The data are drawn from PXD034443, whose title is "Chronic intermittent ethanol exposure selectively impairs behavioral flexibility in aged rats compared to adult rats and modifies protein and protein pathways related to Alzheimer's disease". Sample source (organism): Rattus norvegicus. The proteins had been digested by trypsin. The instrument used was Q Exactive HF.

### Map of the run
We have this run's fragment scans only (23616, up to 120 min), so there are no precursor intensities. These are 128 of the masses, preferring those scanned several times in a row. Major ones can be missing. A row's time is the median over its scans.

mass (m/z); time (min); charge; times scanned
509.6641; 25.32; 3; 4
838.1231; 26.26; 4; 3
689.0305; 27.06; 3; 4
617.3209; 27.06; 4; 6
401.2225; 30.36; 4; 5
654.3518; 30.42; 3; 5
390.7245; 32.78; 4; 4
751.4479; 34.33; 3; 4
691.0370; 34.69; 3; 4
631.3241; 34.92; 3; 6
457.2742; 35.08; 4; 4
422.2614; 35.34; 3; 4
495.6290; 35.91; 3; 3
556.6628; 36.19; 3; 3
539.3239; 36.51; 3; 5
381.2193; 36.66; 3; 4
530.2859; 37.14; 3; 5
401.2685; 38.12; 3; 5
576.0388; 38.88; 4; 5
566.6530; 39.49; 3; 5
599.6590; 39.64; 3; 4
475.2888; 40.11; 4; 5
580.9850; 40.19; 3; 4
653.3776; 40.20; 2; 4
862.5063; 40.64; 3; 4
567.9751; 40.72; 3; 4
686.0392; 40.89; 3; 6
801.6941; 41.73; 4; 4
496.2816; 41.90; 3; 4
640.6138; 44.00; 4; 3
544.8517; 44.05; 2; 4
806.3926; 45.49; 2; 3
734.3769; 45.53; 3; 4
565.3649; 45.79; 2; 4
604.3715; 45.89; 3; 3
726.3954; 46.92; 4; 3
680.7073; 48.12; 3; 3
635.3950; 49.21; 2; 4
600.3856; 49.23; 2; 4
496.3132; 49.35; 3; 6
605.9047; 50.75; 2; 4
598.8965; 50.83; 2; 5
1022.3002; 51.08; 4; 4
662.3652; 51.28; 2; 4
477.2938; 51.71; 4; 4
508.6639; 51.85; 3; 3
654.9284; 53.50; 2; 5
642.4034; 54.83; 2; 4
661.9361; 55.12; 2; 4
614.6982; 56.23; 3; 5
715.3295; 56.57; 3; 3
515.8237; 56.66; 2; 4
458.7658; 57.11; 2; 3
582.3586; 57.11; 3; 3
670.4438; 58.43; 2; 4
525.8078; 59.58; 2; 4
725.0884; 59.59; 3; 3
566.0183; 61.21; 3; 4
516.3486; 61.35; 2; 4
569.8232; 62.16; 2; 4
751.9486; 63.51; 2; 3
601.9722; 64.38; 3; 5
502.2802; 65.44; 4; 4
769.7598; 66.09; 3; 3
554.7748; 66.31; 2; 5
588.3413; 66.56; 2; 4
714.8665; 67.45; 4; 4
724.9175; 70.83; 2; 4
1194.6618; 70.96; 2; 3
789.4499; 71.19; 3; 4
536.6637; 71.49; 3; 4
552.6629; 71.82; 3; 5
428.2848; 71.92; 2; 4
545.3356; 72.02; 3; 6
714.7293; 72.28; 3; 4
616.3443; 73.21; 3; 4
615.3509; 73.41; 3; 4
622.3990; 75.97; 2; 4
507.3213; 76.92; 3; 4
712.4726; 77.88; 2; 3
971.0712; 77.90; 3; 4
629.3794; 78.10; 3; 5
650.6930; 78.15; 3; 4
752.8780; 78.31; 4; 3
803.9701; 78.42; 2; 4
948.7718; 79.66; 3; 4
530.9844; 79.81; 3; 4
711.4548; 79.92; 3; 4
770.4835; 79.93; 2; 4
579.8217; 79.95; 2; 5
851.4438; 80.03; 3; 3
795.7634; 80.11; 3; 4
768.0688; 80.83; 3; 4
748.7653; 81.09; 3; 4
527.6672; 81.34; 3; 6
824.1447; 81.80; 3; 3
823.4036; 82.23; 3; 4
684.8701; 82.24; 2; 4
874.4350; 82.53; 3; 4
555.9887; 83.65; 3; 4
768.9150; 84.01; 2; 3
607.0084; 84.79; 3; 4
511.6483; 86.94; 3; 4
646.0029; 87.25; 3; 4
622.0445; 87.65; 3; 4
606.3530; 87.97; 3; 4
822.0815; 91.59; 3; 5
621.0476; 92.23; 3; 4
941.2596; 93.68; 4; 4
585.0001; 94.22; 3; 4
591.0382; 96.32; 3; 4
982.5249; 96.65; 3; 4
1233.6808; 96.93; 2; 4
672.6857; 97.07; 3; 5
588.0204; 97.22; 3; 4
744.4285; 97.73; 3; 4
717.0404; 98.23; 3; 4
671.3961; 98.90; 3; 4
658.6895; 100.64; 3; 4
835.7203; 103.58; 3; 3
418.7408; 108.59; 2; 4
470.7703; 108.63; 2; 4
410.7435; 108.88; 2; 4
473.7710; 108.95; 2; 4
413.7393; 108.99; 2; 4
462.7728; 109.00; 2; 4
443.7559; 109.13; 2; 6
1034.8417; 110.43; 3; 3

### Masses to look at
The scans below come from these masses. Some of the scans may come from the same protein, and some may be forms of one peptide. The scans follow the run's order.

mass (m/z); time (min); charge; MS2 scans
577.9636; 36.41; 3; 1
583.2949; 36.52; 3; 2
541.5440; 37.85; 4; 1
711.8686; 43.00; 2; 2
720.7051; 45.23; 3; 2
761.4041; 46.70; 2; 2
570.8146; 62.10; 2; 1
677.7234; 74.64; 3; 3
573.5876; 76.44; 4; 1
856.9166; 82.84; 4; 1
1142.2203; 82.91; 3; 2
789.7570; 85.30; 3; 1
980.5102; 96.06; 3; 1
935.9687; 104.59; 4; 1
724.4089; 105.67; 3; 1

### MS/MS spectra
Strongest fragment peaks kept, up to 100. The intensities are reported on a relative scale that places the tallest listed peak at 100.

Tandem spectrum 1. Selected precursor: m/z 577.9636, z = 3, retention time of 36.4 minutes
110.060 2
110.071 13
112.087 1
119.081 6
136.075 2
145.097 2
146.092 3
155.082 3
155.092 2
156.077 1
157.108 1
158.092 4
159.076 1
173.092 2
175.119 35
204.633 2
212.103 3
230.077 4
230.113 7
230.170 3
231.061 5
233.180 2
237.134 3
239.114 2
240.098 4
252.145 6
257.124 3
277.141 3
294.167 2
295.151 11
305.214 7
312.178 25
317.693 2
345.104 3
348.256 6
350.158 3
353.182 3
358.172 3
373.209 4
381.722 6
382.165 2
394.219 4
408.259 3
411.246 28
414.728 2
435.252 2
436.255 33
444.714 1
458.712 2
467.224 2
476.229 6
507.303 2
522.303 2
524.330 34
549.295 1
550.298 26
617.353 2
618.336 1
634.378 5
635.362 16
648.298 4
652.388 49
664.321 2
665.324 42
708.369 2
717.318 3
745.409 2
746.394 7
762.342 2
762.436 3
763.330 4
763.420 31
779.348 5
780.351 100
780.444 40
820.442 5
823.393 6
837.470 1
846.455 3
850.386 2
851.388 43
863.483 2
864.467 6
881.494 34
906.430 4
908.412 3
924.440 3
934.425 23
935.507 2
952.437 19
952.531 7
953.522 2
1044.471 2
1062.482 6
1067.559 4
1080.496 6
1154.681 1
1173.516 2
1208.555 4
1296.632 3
Leading candidate: [TMTpro]-MNDDATQQLVHR
Match probability: 0.99
Competing matches: none found
Protein: Copine 4 (Cpne4, A0ABK0LVU1)
What each peak is: immonium H (110.07), immonium R-NH3 (112.09), internal AT-CO (145.10), internal AT-H2O (155.08), y1-H2O (157.11), y1-NH3 (158.09), internal AT (173.09), y1 (175.12), internal TQ-H2O (212.10), internal ND (230.08), internal TQ (230.11), internal DD (231.06), internal VH (237.13), internal QQ (257.12), y2-H2O (294.17), y2-NH3 (295.15), whole tag (305.21), y2 (312.18), internal NDD (345.10), internal TQQ (358.17), y3-NH3 (394.22), a1 (408.26), y3 (411.25), b1 (436.26), y4-NH3 (507.30), a2 (522.30), y4 (524.33), b2 (550.30), y5-NH3 (635.36), b3-NH3 (648.30), y5 (652.39), b3 (665.32), b4-H2O (762.34), b4-NH3 (763.33), y6-NH3 (763.42), b4 (780.35), y6 (780.44), a5 (823.39), b5 (851.39), y7-H2O (863.48), y7-NH3 (864.47), y7 (881.49), a6 (924.44), b6-H2O (934.43), y8-NH3 (935.51), b6 (952.44), y8 (952.53), b7-H2O (1062.48), y9 (1067.56), b7 (1080.50), b8 (1208.56), y11 (1296.63)

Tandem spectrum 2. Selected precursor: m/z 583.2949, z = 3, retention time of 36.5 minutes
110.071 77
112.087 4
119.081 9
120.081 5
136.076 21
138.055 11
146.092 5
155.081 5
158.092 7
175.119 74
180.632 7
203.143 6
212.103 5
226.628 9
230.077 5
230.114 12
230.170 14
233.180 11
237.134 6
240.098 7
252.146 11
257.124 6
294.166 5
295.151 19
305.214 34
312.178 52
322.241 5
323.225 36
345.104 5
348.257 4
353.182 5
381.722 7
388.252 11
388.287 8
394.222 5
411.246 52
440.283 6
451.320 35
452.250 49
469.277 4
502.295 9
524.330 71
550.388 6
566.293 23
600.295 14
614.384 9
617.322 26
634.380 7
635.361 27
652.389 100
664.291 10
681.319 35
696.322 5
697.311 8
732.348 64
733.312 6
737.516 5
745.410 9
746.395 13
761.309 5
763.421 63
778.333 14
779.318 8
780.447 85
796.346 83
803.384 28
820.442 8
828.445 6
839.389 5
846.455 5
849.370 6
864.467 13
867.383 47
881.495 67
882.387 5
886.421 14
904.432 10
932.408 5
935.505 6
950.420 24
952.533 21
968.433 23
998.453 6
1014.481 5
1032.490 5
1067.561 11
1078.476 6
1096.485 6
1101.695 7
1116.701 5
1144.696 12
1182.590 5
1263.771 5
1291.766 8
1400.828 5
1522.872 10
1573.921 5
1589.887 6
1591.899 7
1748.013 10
Compared with scan 1, the neutral mass is about 15.99 Da heavier. Shared peaks include that scan's y2, y3, y4, y5, y6, y7, y8 and y9. Shifted by that mass: that scan's b1 to 452.25, b2 to 566.29, b3 to 681.32, b4 to 796.35, b5 to 867.38.
Leading candidate: [TMTpro]-M[Oxidation]NDDATQQLVHR
Match probability: 0.99
Competing matches: none found
Protein: Copine 4 (Cpne4, A0ABK0LVU1)
What each peak is: immonium H (110.07), immonium R-NH3 (112.09), y1-NH3 (158.09), y1 (175.12), internal TQ-H2O (212.10), internal ND (230.08), internal TQ (230.11), internal VH (237.13), internal QQ (257.12), y2-H2O (294.17), y2-NH3 (295.15), whole tag (305.21), y2 (312.18), internal NDD (345.10), y3-NH3 (394.22), y3 (411.25), b1 (452.25), internal QQLV (469.28), b2-CH4SO (502.30), y4 (524.33), b2 (566.29), b3-CH4SO (617.32), y5-NH3 (635.36), y5 (652.39), b3-NH3 (664.29), b3 (681.32), b4-CH4SO (732.35), y6-NH3 (763.42), b4-H2O (778.33), b4-NH3 (779.32), y6 (780.45), b4 (796.35), b5-CH4SO (803.38), a5 (839.39), b5-H2O (849.37), y7-NH3 (864.47), b5 (867.38), y7 (881.50), b6-CH4SO (904.43), y8-NH3 (935.51), b6-H2O (950.42), y8 (952.53), b6 (968.43), b7-CH4SO (1032.49), y9 (1067.56), b7-H2O (1078.48), b7 (1096.49), y10 (1182.59)

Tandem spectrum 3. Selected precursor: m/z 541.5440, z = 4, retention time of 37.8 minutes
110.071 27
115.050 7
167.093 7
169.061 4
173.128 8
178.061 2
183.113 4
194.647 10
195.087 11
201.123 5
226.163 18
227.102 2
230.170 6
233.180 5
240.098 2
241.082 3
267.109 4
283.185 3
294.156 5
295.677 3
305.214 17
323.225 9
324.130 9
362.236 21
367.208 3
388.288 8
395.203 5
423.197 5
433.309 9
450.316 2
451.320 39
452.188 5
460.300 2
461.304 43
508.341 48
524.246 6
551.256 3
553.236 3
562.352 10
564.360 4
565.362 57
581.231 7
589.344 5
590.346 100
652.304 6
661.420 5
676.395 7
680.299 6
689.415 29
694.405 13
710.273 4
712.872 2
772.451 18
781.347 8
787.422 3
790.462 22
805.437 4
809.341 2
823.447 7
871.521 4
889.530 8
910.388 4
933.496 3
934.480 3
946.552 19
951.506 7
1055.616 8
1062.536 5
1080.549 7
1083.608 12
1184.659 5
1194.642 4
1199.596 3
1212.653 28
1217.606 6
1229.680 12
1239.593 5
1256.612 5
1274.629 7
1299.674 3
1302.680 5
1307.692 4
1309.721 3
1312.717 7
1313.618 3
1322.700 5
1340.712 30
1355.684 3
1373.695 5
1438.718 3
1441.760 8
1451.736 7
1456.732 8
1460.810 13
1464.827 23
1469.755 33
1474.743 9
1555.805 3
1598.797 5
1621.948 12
Leading candidate: [TMTpro]-GVEVTVGHEQEEGGK[TMTpro]
Match probability: 0.99
Competing matches: none found
Protein: ES1 protein homolog, mitochondrial (P56571)
What each peak is: immonium H (110.07), internal GG (115.05), internal GH-CO (167.09), internal VT-CO (173.13), internal VT-H2O (183.11), internal GH (195.09), internal VT (201.12), y1 2+ (226.16), internal HE (267.11), y3 2+ (283.19), internal VGH (294.16), whole tag (305.21), internal GHE (324.13), b1 (362.24), internal TVGH (395.20), internal VGHE (423.20), a2 (433.31), y1 (451.32), internal GHEQ (452.19), b2 (461.30), y2 (508.34), a3 (562.35), y3 (565.36), b3 (590.35), a4 (661.42), y4-H2O (676.40), b4 (689.42), y4 (694.41), b5-H2O (772.45), b5 (790.46), y5-H2O (805.44), y5 (823.45), b6-H2O (871.52), b6 (889.53), y6-H2O (933.50), y6-NH3 (934.48), b7 (946.55), y6 (951.51), a8 (1055.62), y7-H2O (1062.54), y7 (1080.55), b8 (1083.61), a9 (1184.66), b9-H2O (1194.64), y8-H2O (1199.60), b9 (1212.65), y8 (1217.61), y9-H2O (1256.61), y9 (1274.63), a10 (1312.72), b10-H2O (1322.70), b10 (1340.71), y10-H2O (1355.68), y10 (1373.70), a11 (1441.76), b11-H2O (1451.74), y11-H2O (1456.73), b11 (1469.76), y11 (1474.74), y12-H2O (1555.81), b12 (1598.80)

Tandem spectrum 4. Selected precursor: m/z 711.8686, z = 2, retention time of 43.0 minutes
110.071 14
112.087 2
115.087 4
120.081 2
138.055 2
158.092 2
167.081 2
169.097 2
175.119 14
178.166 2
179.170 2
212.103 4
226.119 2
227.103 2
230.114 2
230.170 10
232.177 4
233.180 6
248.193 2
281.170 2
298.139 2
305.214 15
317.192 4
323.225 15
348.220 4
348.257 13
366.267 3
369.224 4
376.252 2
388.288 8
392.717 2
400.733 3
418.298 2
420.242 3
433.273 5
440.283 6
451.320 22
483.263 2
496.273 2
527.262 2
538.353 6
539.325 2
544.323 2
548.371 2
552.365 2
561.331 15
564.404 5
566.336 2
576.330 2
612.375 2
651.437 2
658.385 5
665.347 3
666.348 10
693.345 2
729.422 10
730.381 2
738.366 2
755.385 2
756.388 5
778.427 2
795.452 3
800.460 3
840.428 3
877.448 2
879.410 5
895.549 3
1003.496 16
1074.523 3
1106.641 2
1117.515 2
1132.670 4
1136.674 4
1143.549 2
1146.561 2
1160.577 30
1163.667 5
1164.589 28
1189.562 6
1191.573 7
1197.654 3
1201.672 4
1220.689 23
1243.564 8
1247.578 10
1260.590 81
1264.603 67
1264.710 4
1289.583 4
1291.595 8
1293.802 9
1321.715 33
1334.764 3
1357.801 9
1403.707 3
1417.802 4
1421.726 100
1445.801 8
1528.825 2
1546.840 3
Leading candidate: [TMTpro]-DSWGEIQQR
Match probability: 0.90
Competing matches: none found
Protein: Brefeldin A-inhibited guanine nucleotide-exchange protein 2 (Arfgef2, Q7TSU1)
What each peak is: immonium R-NH3 (112.09), y1-NH3 (158.09), y1 (175.12), whole tag (305.21), b1 (420.24), y4 (544.32), a3 (665.35), b3 (693.35), y6 (730.38), b5 (879.41), y8 (1003.50)

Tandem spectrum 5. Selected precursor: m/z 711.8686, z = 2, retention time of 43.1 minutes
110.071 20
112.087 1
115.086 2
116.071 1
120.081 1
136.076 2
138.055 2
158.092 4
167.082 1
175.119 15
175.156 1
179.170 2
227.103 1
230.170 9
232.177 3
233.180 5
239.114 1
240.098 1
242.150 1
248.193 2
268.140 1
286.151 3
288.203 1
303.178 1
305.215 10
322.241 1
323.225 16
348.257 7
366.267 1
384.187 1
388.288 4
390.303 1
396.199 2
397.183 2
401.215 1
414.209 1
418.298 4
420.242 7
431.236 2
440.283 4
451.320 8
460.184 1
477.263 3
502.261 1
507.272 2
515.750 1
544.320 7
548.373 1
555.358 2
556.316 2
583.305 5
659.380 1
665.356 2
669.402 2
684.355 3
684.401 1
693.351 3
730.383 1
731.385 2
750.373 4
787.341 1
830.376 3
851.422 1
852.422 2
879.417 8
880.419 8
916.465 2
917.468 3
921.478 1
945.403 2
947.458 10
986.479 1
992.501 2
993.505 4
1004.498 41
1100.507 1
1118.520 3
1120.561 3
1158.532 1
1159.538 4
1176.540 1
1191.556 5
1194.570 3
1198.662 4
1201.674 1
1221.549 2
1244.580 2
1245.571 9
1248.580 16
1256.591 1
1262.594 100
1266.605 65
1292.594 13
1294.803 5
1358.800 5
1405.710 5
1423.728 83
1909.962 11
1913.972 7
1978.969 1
The same precursor as scan 4 and at about the same time. Shared peaks include that scan's b1, b3, b5, y1, y4 and y6.
Leading candidate: [TMTpro]-DSWGEIQQR
Match probability: 0.90
Competing matches: none found
Protein: Brefeldin A-inhibited guanine nucleotide-exchange protein 2 (Arfgef2, Q7TSU1)
What each peak is: immonium R-NH3 (112.09), y1-NH3 (158.09), y1 (175.12), y2-NH3 (286.15), y2 (303.18), whole tag (305.22), y3-NH3 (414.21), b1 (420.24), y3 (431.24), b2 (507.27), y4 (544.32), a3 (665.36), b3 (693.35), y6 (730.38), b4 (750.37), a5 (851.42), b5 (879.42), b5 13C (880.42), y7 (916.47), b6 (992.50), b7 (1120.56)

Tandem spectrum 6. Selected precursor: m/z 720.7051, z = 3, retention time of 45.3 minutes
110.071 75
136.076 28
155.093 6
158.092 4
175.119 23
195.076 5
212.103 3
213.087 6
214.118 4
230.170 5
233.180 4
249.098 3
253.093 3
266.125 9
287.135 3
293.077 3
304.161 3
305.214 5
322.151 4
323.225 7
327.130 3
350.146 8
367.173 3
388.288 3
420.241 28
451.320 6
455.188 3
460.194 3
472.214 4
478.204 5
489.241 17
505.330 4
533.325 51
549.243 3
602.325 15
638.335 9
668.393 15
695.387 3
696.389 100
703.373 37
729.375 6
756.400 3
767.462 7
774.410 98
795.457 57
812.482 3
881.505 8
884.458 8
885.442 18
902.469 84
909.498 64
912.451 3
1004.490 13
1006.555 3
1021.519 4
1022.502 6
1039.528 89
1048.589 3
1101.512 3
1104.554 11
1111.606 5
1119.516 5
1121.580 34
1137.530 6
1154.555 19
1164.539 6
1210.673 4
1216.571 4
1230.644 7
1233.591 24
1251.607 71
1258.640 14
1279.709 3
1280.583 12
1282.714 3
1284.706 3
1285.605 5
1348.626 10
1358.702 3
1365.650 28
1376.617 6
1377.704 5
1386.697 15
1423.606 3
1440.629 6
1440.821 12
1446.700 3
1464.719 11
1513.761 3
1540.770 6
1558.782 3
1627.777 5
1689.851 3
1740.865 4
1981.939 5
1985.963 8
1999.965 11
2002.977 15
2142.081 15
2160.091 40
Leading candidate: [TMTpro]-DLYVNPN[Deamidated]HQATLGQER
Match probability: 0.99
Competing matches: none found
Protein: Brefeldin A-inhibited guanine nucleotide-exchange protein 2 (Arfgef2, Q7TSU1)
What each peak is: immonium H (110.07), immonium Y (136.08), y1-NH3 (158.09), y1 (175.12), internal NP (212.10), internal PN[Deamidated] (213.09), internal VN (214.12), internal N[Deamidated]H (253.09), internal HQ (266.13), y2-NH3 (287.14), y2 (304.16), whole tag (305.21), internal NPN[Deamidated] (327.13), internal PN[Deamidated]H (350.15), b1 (420.24), y4-NH3 (472.21), internal PN[Deamidated]HQ (478.20), y4 (489.24), a2 (505.33), b2 (533.33), internal PN[Deamidated]HQA (549.24), y5 (602.33), a3 (668.39), b3 (696.39), y6 (703.37), b10 2+ (729.38), y7-H2O (756.40), a4 (767.46), y7 (774.41), b4 (795.46), a5 (881.51), y8-H2O (884.46), y8-NH3 (885.44), y8 (902.47), b5 (909.50), b6 (1006.56), y9-H2O (1021.52), y9-NH3 (1022.50), y9 (1039.53), b7-NH3 (1104.55), b7 (1121.58), y10-NH3 (1137.53), y10 (1154.56), a8 (1230.64), y11-H2O (1233.59), y11 (1251.61), b8 (1258.64), y12-NH3 (1348.63), a9 (1358.70), y12 (1365.65), b9 (1386.70), y13-H2O (1446.70), y13 (1464.72), b11-H2O (1540.77), b11 (1558.78), y14 (1627.78), y15 (1740.87), p (2160.09)

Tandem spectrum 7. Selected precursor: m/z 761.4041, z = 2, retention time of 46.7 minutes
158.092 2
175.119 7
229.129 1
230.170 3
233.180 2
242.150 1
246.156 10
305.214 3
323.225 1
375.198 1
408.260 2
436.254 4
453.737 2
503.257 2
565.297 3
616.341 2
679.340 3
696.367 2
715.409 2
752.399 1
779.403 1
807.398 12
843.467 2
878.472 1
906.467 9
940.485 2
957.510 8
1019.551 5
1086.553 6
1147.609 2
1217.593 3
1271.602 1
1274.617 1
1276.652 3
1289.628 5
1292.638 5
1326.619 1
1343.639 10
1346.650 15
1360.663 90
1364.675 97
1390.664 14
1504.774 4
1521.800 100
Leading candidate: [TMTpro]-MENQVLQEAR
Match probability: 0.99
Competing matches: none found
Protein: Brefeldin A-inhibited guanine nucleotide-exchange protein 2 (Arfgef2, Q7TSU1)
What each peak is: y1-NH3 (158.09), y1 (175.12), y2-NH3 (229.13), y2 (246.16), whole tag (305.21), y3 (375.20), a1 (408.26), b1 (436.25), y4 (503.26), b2 (565.30), y5 (616.34), b3 (679.34), y6 (715.41), p-H2O 2+ (752.40), a4 (779.40), b4 (807.40), y7 (843.47), a5 (878.47), b5 (906.47), y8-NH3 (940.49), y8 (957.51), b6 (1019.55), y9 (1086.55), b7 (1147.61), b8 (1276.65), p (1521.80)

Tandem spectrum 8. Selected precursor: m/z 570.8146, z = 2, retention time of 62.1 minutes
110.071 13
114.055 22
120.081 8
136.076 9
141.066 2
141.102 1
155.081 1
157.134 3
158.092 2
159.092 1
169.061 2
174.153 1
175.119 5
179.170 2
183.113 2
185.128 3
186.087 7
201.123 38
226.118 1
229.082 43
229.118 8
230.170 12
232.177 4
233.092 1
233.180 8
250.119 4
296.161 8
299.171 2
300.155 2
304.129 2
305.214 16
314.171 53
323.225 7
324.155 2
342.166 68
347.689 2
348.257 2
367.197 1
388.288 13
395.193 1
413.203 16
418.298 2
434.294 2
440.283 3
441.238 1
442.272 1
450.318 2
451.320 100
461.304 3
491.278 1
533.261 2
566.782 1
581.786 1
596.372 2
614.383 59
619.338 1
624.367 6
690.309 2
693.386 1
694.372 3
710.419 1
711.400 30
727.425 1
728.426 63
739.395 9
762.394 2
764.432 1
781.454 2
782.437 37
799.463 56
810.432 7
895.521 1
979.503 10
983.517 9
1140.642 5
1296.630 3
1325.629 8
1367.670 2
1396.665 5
Leading candidate: [Acetyl]-ADIANYK[TMTpro]
Match probability: 0.99
Competing matches: none found
Protein: Leucine zipper protein 1 (Luzp1, Q9ESV1)
What each peak is: b1 (114.06), immonium Y (136.08), internal IA-CO (157.13), internal AN-CO (158.09), internal IA (185.13), internal AN (186.09), internal DI-CO (201.12), b2 (229.08), internal DI (229.12), internal IAN (299.17), internal DIA (300.16), whole tag (305.21), a3 (314.17), b3-H2O (324.16), b3 (342.17), b4-H2O (395.19), b4 (413.20), y1-NH3 (434.29), y1 (451.32), y2-H2O (596.37), y2 (614.38), b6 (690.31), y3-H2O (710.42), y3-NH3 (711.40), y3 (728.43), y4-H2O (781.45), y4-NH3 (782.44), y4 (799.46), y5-NH3 (895.52)

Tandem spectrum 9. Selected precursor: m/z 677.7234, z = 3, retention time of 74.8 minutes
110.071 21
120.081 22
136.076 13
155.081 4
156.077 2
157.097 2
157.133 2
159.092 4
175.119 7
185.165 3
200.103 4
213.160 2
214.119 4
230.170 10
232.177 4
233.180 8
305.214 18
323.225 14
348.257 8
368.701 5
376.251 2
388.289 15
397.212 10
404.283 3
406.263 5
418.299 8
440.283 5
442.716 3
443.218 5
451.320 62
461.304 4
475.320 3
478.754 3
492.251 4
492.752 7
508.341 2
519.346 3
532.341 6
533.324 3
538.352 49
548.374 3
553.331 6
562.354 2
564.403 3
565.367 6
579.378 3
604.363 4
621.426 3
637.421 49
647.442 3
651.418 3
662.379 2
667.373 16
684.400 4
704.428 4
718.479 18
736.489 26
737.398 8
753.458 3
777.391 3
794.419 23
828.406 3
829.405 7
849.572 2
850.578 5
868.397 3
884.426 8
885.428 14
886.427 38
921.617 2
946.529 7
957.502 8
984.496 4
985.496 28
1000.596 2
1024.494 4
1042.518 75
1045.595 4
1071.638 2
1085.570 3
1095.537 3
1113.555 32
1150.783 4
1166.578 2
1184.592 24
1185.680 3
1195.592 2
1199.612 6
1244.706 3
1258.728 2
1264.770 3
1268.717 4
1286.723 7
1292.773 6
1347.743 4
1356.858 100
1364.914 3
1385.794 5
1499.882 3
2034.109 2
Leading candidate: [TMTpro]-TFNC[Carbamidomethyl]GVGAALVVSK[TMTpro]
Match probability: 0.99
Competing matches: none found
Protein: Trifunctional purine biosynthetic protein adenosine-3 (Gart, A6JLG8)
What each peak is: immonium F (120.08), internal GAA (200.10), internal GVG (214.12), whole tag (305.21), b1 (406.26), y1 (451.32), y2 (538.35), b2 (553.33), y9-H2O 2+ (565.37), y3 (637.42), b3 (667.37), y4-H2O (718.48), y4 (736.49), y5 (849.57), b5 (884.43)

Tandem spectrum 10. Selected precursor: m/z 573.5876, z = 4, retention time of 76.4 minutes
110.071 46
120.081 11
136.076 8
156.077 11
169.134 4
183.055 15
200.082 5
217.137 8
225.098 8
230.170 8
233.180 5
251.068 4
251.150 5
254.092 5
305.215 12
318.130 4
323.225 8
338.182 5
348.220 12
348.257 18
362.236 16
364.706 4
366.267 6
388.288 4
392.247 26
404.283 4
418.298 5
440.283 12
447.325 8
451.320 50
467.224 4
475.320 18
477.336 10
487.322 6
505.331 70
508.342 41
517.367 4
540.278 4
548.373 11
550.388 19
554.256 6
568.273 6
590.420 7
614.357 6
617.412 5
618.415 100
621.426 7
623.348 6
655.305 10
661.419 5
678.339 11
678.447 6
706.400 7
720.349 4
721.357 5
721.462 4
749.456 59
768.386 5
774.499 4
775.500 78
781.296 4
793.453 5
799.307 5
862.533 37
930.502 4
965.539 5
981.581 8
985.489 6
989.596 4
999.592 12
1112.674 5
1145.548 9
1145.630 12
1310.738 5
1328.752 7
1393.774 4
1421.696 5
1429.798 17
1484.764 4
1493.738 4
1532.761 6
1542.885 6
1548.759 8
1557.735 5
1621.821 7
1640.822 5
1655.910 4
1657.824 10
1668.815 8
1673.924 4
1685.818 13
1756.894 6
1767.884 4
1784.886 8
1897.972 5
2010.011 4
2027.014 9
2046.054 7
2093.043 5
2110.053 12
Leading candidate: [TMTpro]-SIIMLTTDLHSPQVK[TMTpro]
Match probability: 0.99
Competing matches: none found
Protein: Brefeldin A-inhibited guanine nucleotide-exchange protein 2 (Arfgef2, Q7TSU1) (or a close relative)
What each peak is: immonium H (110.07), internal HS (225.10), internal LH (251.15), whole tag (305.22), internal TTD (318.13), internal LHS (338.18), b1 (392.25), y1 (451.32), internal TDLH (467.22), a2 (477.34), b2-H2O (487.32), b2 (505.33), y2 (550.39), a3 (590.42), y8 2+ (614.36), b3 (618.42), y3-NH3 (661.42), y3 (678.45), b10-H2O 2+ (706.40), a4 (721.46), b4 (749.46), y4 (775.50), b5 (862.53), y6-H2O (981.58), y6 (999.59), y7 (1112.67), y9-H2O (1310.74), y9 (1328.75), b10 (1429.80), y11 (1542.89), y12-H2O (1655.91), y12 (1673.92)

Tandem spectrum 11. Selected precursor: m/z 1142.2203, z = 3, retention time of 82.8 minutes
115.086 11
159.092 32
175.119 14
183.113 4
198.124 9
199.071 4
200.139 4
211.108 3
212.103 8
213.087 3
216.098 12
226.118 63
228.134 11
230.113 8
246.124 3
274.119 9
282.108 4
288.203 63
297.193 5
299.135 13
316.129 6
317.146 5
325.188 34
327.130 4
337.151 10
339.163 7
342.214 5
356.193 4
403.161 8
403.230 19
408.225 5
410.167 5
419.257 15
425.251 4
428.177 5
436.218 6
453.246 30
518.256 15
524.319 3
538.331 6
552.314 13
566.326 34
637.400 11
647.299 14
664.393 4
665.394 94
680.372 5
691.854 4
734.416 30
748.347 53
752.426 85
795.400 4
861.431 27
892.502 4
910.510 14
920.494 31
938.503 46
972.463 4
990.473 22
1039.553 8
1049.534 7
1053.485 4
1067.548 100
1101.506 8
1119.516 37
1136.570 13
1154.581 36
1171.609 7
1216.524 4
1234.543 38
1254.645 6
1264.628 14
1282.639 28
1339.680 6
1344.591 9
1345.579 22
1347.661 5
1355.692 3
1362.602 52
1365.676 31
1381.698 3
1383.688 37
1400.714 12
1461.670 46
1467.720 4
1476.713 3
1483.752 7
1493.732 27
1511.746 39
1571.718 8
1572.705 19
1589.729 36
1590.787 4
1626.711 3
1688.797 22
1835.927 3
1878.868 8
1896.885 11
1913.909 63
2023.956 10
Leading candidate: [TMTpro]-NFVSWESQTQPQVQVQDEEITEDDLR
Match probability: 0.99
Competing matches: none found
Protein: Syntaxin-7 (Stx7, O70257)
What each peak is: immonium W (159.09), y1 (175.12), internal QP-CO (198.12), internal QV-CO (200.14), internal QT-H2O (212.10), internal SQ (216.10), internal QP (226.12), internal QV (228.13), internal QT (230.11), internal SW-CO (246.12), internal SW (274.12), y2 (288.20), internal SQT-H2O (299.14), internal WE (316.13), internal SQT (317.15), internal PQV (325.19), internal QVQ (356.19), internal SWE (403.16), y3 (403.23), b1 (419.26), internal QPQV (453.25), y4 (518.26), a2 (538.33), internal PQVQV (552.31), b2 (566.33), a3 (637.40), y5 (647.30), b3 (665.39), internal PQVQVQ (680.37), b4-H2O (734.42), y6 (748.35), b4 (752.43), y7 (861.43), a5 (910.51), b5-H2O (920.49), b5 (938.50), y8-H2O (972.46), y8 (990.47), a6 (1039.55), b6-H2O (1049.53), b6 (1067.55), y9-H2O (1101.51), y9 (1119.52), b7-H2O (1136.57), b7 (1154.58), y10-H2O (1216.52), y10 (1234.54), a8 (1254.65), b8-H2O (1264.63), b8 (1282.64), y11-H2O (1344.59), y11-NH3 (1345.58), a9 (1355.69), y11 (1362.60), b9-H2O (1365.68), b9 (1383.69), y12 (1461.67), a10 (1483.75), b10-H2O (1493.73), b10 (1511.75), y13-H2O (1571.72), y13-NH3 (1572.71), y13 (1589.73), b11-H2O (1590.79), y14 (1688.80), b13 (1835.93), y16-NH3 (1896.89), y16 (1913.91), y17-H2O (2023.96)

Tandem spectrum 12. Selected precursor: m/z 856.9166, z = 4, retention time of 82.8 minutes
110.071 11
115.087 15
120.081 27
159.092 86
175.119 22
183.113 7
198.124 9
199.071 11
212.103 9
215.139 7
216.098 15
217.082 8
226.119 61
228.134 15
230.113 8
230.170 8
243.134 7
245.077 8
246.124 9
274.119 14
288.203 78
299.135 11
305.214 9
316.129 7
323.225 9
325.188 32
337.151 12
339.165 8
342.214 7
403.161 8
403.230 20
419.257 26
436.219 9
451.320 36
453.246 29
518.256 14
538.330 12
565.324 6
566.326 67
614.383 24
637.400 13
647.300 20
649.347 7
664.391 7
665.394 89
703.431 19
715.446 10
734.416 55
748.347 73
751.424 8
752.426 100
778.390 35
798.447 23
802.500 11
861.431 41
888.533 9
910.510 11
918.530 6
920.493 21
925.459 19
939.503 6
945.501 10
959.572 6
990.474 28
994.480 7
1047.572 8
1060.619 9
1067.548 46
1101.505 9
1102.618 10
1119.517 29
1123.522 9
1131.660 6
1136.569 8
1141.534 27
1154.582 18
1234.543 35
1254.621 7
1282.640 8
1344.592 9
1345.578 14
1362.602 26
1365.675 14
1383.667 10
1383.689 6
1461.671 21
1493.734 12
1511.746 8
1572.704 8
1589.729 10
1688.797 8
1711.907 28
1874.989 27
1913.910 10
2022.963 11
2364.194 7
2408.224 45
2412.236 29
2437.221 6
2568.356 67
The same neutral mass as scan 11, at another charge and at about the same time. Shared peaks include scan 11's y8, y9, y10, y11, y12, y13, y14 and y16.
Leading candidate: [TMTpro]-NFVSWESQTQPQVQVQDEEITEDDLR
Match probability: 0.99
Competing matches: none found
Protein: Syntaxin-7 (Stx7, O70257)
What each peak is: immonium F (120.08), immonium W (159.09), y1 (175.12), internal QP-CO (198.12), internal ES-H2O (199.07), internal QT-H2O (212.10), internal IT (215.14), internal SQ (216.10), internal ES (217.08), internal QP (226.12), internal QV (228.13), internal QT (230.11), internal EI (243.13), internal DE (245.08), internal SW-CO (246.12), internal SW (274.12), y2 (288.20), whole tag (305.21), internal WE (316.13), internal PQV (325.19), internal SWE (403.16), y3 (403.23), b1 (419.26), internal QPQV (453.25), y4 (518.26), a2 (538.33), b2 (566.33), a3 (637.40), y5 (647.30), b3 (665.39), b4-H2O (734.42), y6 (748.35), b4 (752.43), y7 (861.43), b5-H2O (920.49), y8 (990.47), b6 (1067.55), y9-H2O (1101.51), y9 (1119.52), b7-H2O (1136.57), b7 (1154.58), y10 (1234.54), b8 (1282.64), y11-H2O (1344.59), y11-NH3 (1345.58), y11 (1362.60), b9-H2O (1365.68), b9 (1383.69), y12 (1461.67), b10-H2O (1493.73), b10 (1511.75), y13-NH3 (1572.70), y13 (1589.73), y14 (1688.80), y16 (1913.91)

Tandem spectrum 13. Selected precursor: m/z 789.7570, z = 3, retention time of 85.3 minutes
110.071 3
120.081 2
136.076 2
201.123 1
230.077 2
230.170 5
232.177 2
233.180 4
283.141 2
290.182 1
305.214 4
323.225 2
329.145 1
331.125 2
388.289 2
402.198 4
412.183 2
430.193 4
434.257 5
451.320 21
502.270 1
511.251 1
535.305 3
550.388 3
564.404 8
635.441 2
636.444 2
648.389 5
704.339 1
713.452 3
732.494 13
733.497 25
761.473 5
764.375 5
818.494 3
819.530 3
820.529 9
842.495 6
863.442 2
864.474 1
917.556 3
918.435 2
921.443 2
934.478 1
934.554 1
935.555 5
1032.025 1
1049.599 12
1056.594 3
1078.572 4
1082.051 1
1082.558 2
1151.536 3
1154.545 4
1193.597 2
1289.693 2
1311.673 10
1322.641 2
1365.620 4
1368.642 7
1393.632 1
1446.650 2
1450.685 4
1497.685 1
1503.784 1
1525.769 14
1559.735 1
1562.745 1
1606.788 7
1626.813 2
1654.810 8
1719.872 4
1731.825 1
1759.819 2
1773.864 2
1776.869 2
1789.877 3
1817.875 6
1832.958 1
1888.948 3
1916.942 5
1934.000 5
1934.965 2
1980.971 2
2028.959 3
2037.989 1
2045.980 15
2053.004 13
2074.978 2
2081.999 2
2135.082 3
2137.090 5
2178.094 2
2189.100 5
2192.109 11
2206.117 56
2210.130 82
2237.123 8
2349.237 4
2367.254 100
Leading candidate: [TMTpro]-ETLLGVQEDVDEYVK[TMTpro] and a sodium ion in place of a proton (+21.982 Da), position not fixed by the fragments
Match probability: 0.90
Competing matches: none found
Protein: Reticulocalbin-2 (Rcn2, Q62703)
What each peak is: immonium Y (136.08), whole tag (305.21), b1 (434.26), y1 (451.32), b2 (535.31), y2 (550.39), b3 (648.39), y3 (713.45), b4 (761.47), b5 (818.49), y4 (842.50), b6 (917.56), y6 (1056.59), y7 (1193.60), b9 (1311.67), y8 (1322.64), b11 (1525.77), y11 (1606.79), a12 (1626.81), b12 (1654.81), y12 (1719.87), a13 (1789.88), b13 (1817.88), y13 (1832.96), a14 (1888.95), b14 (1916.94), y14 (1934.00), p (2367.25)

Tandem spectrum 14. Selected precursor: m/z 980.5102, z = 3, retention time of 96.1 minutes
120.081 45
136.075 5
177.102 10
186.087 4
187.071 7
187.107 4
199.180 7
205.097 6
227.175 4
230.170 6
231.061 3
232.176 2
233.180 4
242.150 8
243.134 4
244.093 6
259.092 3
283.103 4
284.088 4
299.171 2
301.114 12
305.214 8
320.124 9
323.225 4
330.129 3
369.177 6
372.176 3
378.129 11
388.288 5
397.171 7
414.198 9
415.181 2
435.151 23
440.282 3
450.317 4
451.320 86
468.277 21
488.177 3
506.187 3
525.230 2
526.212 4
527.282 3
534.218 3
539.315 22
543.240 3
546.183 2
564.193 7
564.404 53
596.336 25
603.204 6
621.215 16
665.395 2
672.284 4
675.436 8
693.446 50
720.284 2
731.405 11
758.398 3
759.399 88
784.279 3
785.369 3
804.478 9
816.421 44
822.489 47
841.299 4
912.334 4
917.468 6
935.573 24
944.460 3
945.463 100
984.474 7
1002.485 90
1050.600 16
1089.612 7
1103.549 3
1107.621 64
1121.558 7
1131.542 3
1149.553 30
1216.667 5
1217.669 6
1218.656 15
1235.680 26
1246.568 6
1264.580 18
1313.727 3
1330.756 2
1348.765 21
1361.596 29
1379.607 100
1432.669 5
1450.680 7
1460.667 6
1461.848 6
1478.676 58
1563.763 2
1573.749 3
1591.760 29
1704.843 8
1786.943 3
Leading candidate: [TMTpro]-YAGYGEGFDDVIIQGDLEELK[TMTpro]
Match probability: 0.99
Competing matches: none found
Protein: Apoptosis-inducing factor 3 (Aifm3, D3ZF03)
What each peak is: immonium F (120.08), immonium Y (136.08), internal GF-CO (177.10), internal QG (186.09), internal GE (187.07), internal II-CO (199.18), internal GF (205.10), internal II (227.18), internal DD (231.06), internal IQ (242.15), internal LE (243.13), internal GEG (244.09), internal EE (259.09), internal IQG (299.17), internal QGD (301.11), whole tag (305.21), internal GFD (320.12), internal DDV (330.13), internal LEE (372.18), internal FDD (378.13), internal IQGD (414.20), internal GDLE (415.18), internal GFDD (435.15), a1 (440.28), y1 (451.32), b1 (468.28), b2 (539.32), y2 (564.40), b3 (596.34), y3-H2O (675.44), y3 (693.45), a4 (731.41), b4 (759.40), y4-H2O (804.48), b5 (816.42), y4 (822.49), a6 (917.47), y5 (935.57), b6 (945.46), b7-H2O (984.47), b7 (1002.49), y6 (1050.60), y7-H2O (1089.61), y7 (1107.62), a8 (1121.56), b8-H2O (1131.54), b8 (1149.55), y8-H2O (1217.67), y8-NH3 (1218.66), y8 (1235.68), b9-H2O (1246.57), b9 (1264.58), y9-H2O (1330.76), y9 (1348.77), b10-H2O (1361.60), b10 (1379.61), a11 (1450.68), b11-H2O (1460.67), y10 (1461.85), b11 (1478.68), a12 (1563.76), b12-H2O (1573.75), b12 (1591.76), b13 (1704.84)

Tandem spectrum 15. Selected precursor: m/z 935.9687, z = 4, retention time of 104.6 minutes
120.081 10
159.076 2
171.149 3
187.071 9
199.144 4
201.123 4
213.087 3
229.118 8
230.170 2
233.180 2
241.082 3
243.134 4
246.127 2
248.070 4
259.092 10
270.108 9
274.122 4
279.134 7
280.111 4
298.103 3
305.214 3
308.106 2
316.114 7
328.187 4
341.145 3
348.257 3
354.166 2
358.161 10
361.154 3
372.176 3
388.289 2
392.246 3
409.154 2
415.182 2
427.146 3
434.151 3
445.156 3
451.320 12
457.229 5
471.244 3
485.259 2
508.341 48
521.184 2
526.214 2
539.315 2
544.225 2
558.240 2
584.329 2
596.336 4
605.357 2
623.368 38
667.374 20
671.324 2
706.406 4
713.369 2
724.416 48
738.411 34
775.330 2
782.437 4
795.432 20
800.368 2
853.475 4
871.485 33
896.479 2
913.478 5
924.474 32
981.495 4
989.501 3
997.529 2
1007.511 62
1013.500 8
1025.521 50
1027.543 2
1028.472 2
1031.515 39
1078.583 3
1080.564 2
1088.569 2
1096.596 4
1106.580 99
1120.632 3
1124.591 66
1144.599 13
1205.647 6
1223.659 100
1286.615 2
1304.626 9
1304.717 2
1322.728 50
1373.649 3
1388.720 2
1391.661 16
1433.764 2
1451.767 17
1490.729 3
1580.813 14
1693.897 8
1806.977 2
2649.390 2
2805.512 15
Leading candidate: [TMTpro]-SFGAAGETVVVEELLEGEEVSC[Carbamidomethyl]LC[Carbamidomethyl]FTDGK[TMTpro]
Match probability: 0.99
Competing matches: none found
Protein: Trifunctional purine biosynthetic protein adenosine-3 (Gart, A6JLG8)
What each peak is: immonium F (120.08), internal GE-CO (159.08), internal VV-CO (171.15), internal GE (187.07), internal VV (199.14), internal TV (201.12), internal VE (229.12), internal EE-H2O (241.08), internal EL (243.13), internal C[Carbamidomethyl]L-CO (246.13), internal SC[Carbamidomethyl] (248.07), internal EE (259.09), internal C[Carbamidomethyl]L (274.12), internal C[Carbamidomethyl]F-CO (280.11), internal EGE-H2O (298.10), whole tag (305.21), internal C[Carbamidomethyl]F (308.11), internal EGE (316.11), internal VVE (328.19), internal EEL-H2O (354.17), internal VEE (358.16), internal SC[Carbamidomethyl]L (361.15), internal EEL (372.18), b1 (392.25), internal C[Carbamidomethyl]FT (409.15), internal GEEV (415.18), internal C[Carbamidomethyl]LC[Carbamidomethyl] (434.15), internal EGEE (445.16), y1 (451.32), internal VVEE (457.23), internal VEEL (471.24), internal EELL (485.26), y2 (508.34), internal SC[Carbamidomethyl]LC[Carbamidomethyl] (521.18), b2 (539.32), b3 (596.34), y3-H2O (605.36), y3 (623.37), b4 (667.37), y4-H2O (706.41), y4 (724.42), b5 (738.41), b6 (795.43), y5-H2O (853.48), y5 (871.49), a7 (896.48), b7 (924.47), a8 (997.53), b8-H2O (1007.51), y6-H2O (1013.50), b8 (1025.52), y6 (1031.52), a9 (1096.60), b9-H2O (1106.58), b9 (1124.59), y7 (1144.60), b10-H2O (1205.65), b10 (1223.66), y8-H2O (1286.62), y8 (1304.63), b11-H2O (1304.72), b11 (1322.73), y9-H2O (1373.65), y9 (1391.66), b12-H2O (1433.76), b12 (1451.77), y10 (1490.73), b13 (1580.81), b14 (1693.90), b15 (1806.98)

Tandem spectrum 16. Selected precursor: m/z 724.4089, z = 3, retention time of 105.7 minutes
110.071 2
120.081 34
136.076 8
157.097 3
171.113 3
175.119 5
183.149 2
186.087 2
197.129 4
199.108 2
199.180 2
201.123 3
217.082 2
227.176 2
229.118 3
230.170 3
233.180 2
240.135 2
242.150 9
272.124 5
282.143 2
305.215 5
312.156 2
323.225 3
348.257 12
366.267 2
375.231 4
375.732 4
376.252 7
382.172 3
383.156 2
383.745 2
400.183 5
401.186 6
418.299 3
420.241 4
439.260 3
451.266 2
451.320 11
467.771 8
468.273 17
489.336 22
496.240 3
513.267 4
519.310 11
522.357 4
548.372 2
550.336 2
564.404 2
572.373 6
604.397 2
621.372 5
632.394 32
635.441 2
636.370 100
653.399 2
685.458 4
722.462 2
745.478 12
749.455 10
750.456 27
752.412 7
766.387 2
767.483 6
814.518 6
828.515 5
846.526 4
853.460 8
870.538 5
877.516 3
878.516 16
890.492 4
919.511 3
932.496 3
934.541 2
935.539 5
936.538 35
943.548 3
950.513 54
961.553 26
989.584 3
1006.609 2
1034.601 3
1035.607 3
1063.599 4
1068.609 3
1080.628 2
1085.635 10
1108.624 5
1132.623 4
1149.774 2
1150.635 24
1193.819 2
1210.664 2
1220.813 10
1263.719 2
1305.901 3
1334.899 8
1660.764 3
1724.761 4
Leading candidate: [TMTpro]-DVLLTDFLPTMAVYIR
Match probability: 0.99
Competing matches: none found
Protein: Dehydrogenase/reductase SDR family member 7B (Dhrs7b, Q5RJY4)
What each peak is: immonium F (120.08), immonium Y (136.08), y1 (175.12), whole tag (305.22), internal PTMA (401.19), b1 (420.24), y3 (451.27), b2 (519.31), y4 (550.34), a3 (604.40), y5 (621.37), b3 (632.39), b4 (745.48), y6 (752.41), b5-H2O (828.52), b5 (846.53), y7 (853.46), y8-H2O (932.50), b6-H2O (943.55), y8 (950.51), b6 (961.55), y9 (1063.60), a7 (1080.63), b7 (1108.62), y10 (1210.66)

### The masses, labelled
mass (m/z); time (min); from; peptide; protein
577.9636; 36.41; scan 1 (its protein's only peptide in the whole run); [TMTpro]-MNDDATQQLVHR; Cpne4 (rests on one peptide)
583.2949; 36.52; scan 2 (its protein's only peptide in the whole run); [TMTpro]-M[Oxidation]NDDATQQLVHR; Cpne4 (rests on one peptide)
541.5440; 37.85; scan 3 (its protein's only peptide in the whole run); [TMTpro]-GVEVTVGHEQEEGGK[TMTpro]; ES1 protein homolog, mitochondrial (P56571) (rests on one peptide)
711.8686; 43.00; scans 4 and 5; [TMTpro]-DSWGEIQQR; Arfgef2
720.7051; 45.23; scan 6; [TMTpro]-DLYVNPN[Deamidated]HQATLGQER; Arfgef2
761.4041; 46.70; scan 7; [TMTpro]-MENQVLQEAR; Arfgef2
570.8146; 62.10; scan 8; [Acetyl]-ADIANYK[TMTpro]; Luzp1
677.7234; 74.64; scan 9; [TMTpro]-TFNC[Carbamidomethyl]GVGAALVVSK[TMTpro]; Gart
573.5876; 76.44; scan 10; [TMTpro]-SIIMLTTDLHSPQVK[TMTpro]; Arfgef2 (or a close relative)
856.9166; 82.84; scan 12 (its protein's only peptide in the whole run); [TMTpro]-NFVSWESQTQPQVQVQDEEITEDDLR; Stx7 (rests on one peptide)
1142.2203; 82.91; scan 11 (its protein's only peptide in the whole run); [TMTpro]-NFVSWESQTQPQVQVQDEEITEDDLR; Stx7 (rests on one peptide)
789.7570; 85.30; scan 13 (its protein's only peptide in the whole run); [TMTpro]-ETLLGVQEDVDEYVK[TMTpro] plus a sodium ion in place of a proton (+21.982 Da), site not determined; Rcn2 (rests on one peptide)
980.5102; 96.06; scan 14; [TMTpro]-YAGYGEGFDDVIIQGDLEELK[TMTpro]; Aifm3
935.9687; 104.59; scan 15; [TMTpro]-SFGAAGETVVVEELLEGEEVSC[Carbamidomethyl]LC[Carbamidomethyl]FTDGK[TMTpro]; Gart
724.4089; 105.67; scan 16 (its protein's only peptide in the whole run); [TMTpro]-DVLLTDFLPTMAVYIR; Dhrs7b (rests on one peptide)

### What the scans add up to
- Scans 4, 5, 6, 7 and 10: 4 peptides of Brefeldin A-inhibited guanine nucleotide-exchange protein 2 (Arfgef2, Q7TSU1). These scans cover residues 197-206, 587-602, 782-796 and 1684-1692 of its 1791 residues. 1 of the peptides could also come from a close relative.
- Scans 9 and 15: 2 peptides of Trifunctional purine biosynthetic protein adenosine-3 (Gart, A6JLG8). These scans cover residues 179-207 and 730-743 of its 1010 residues.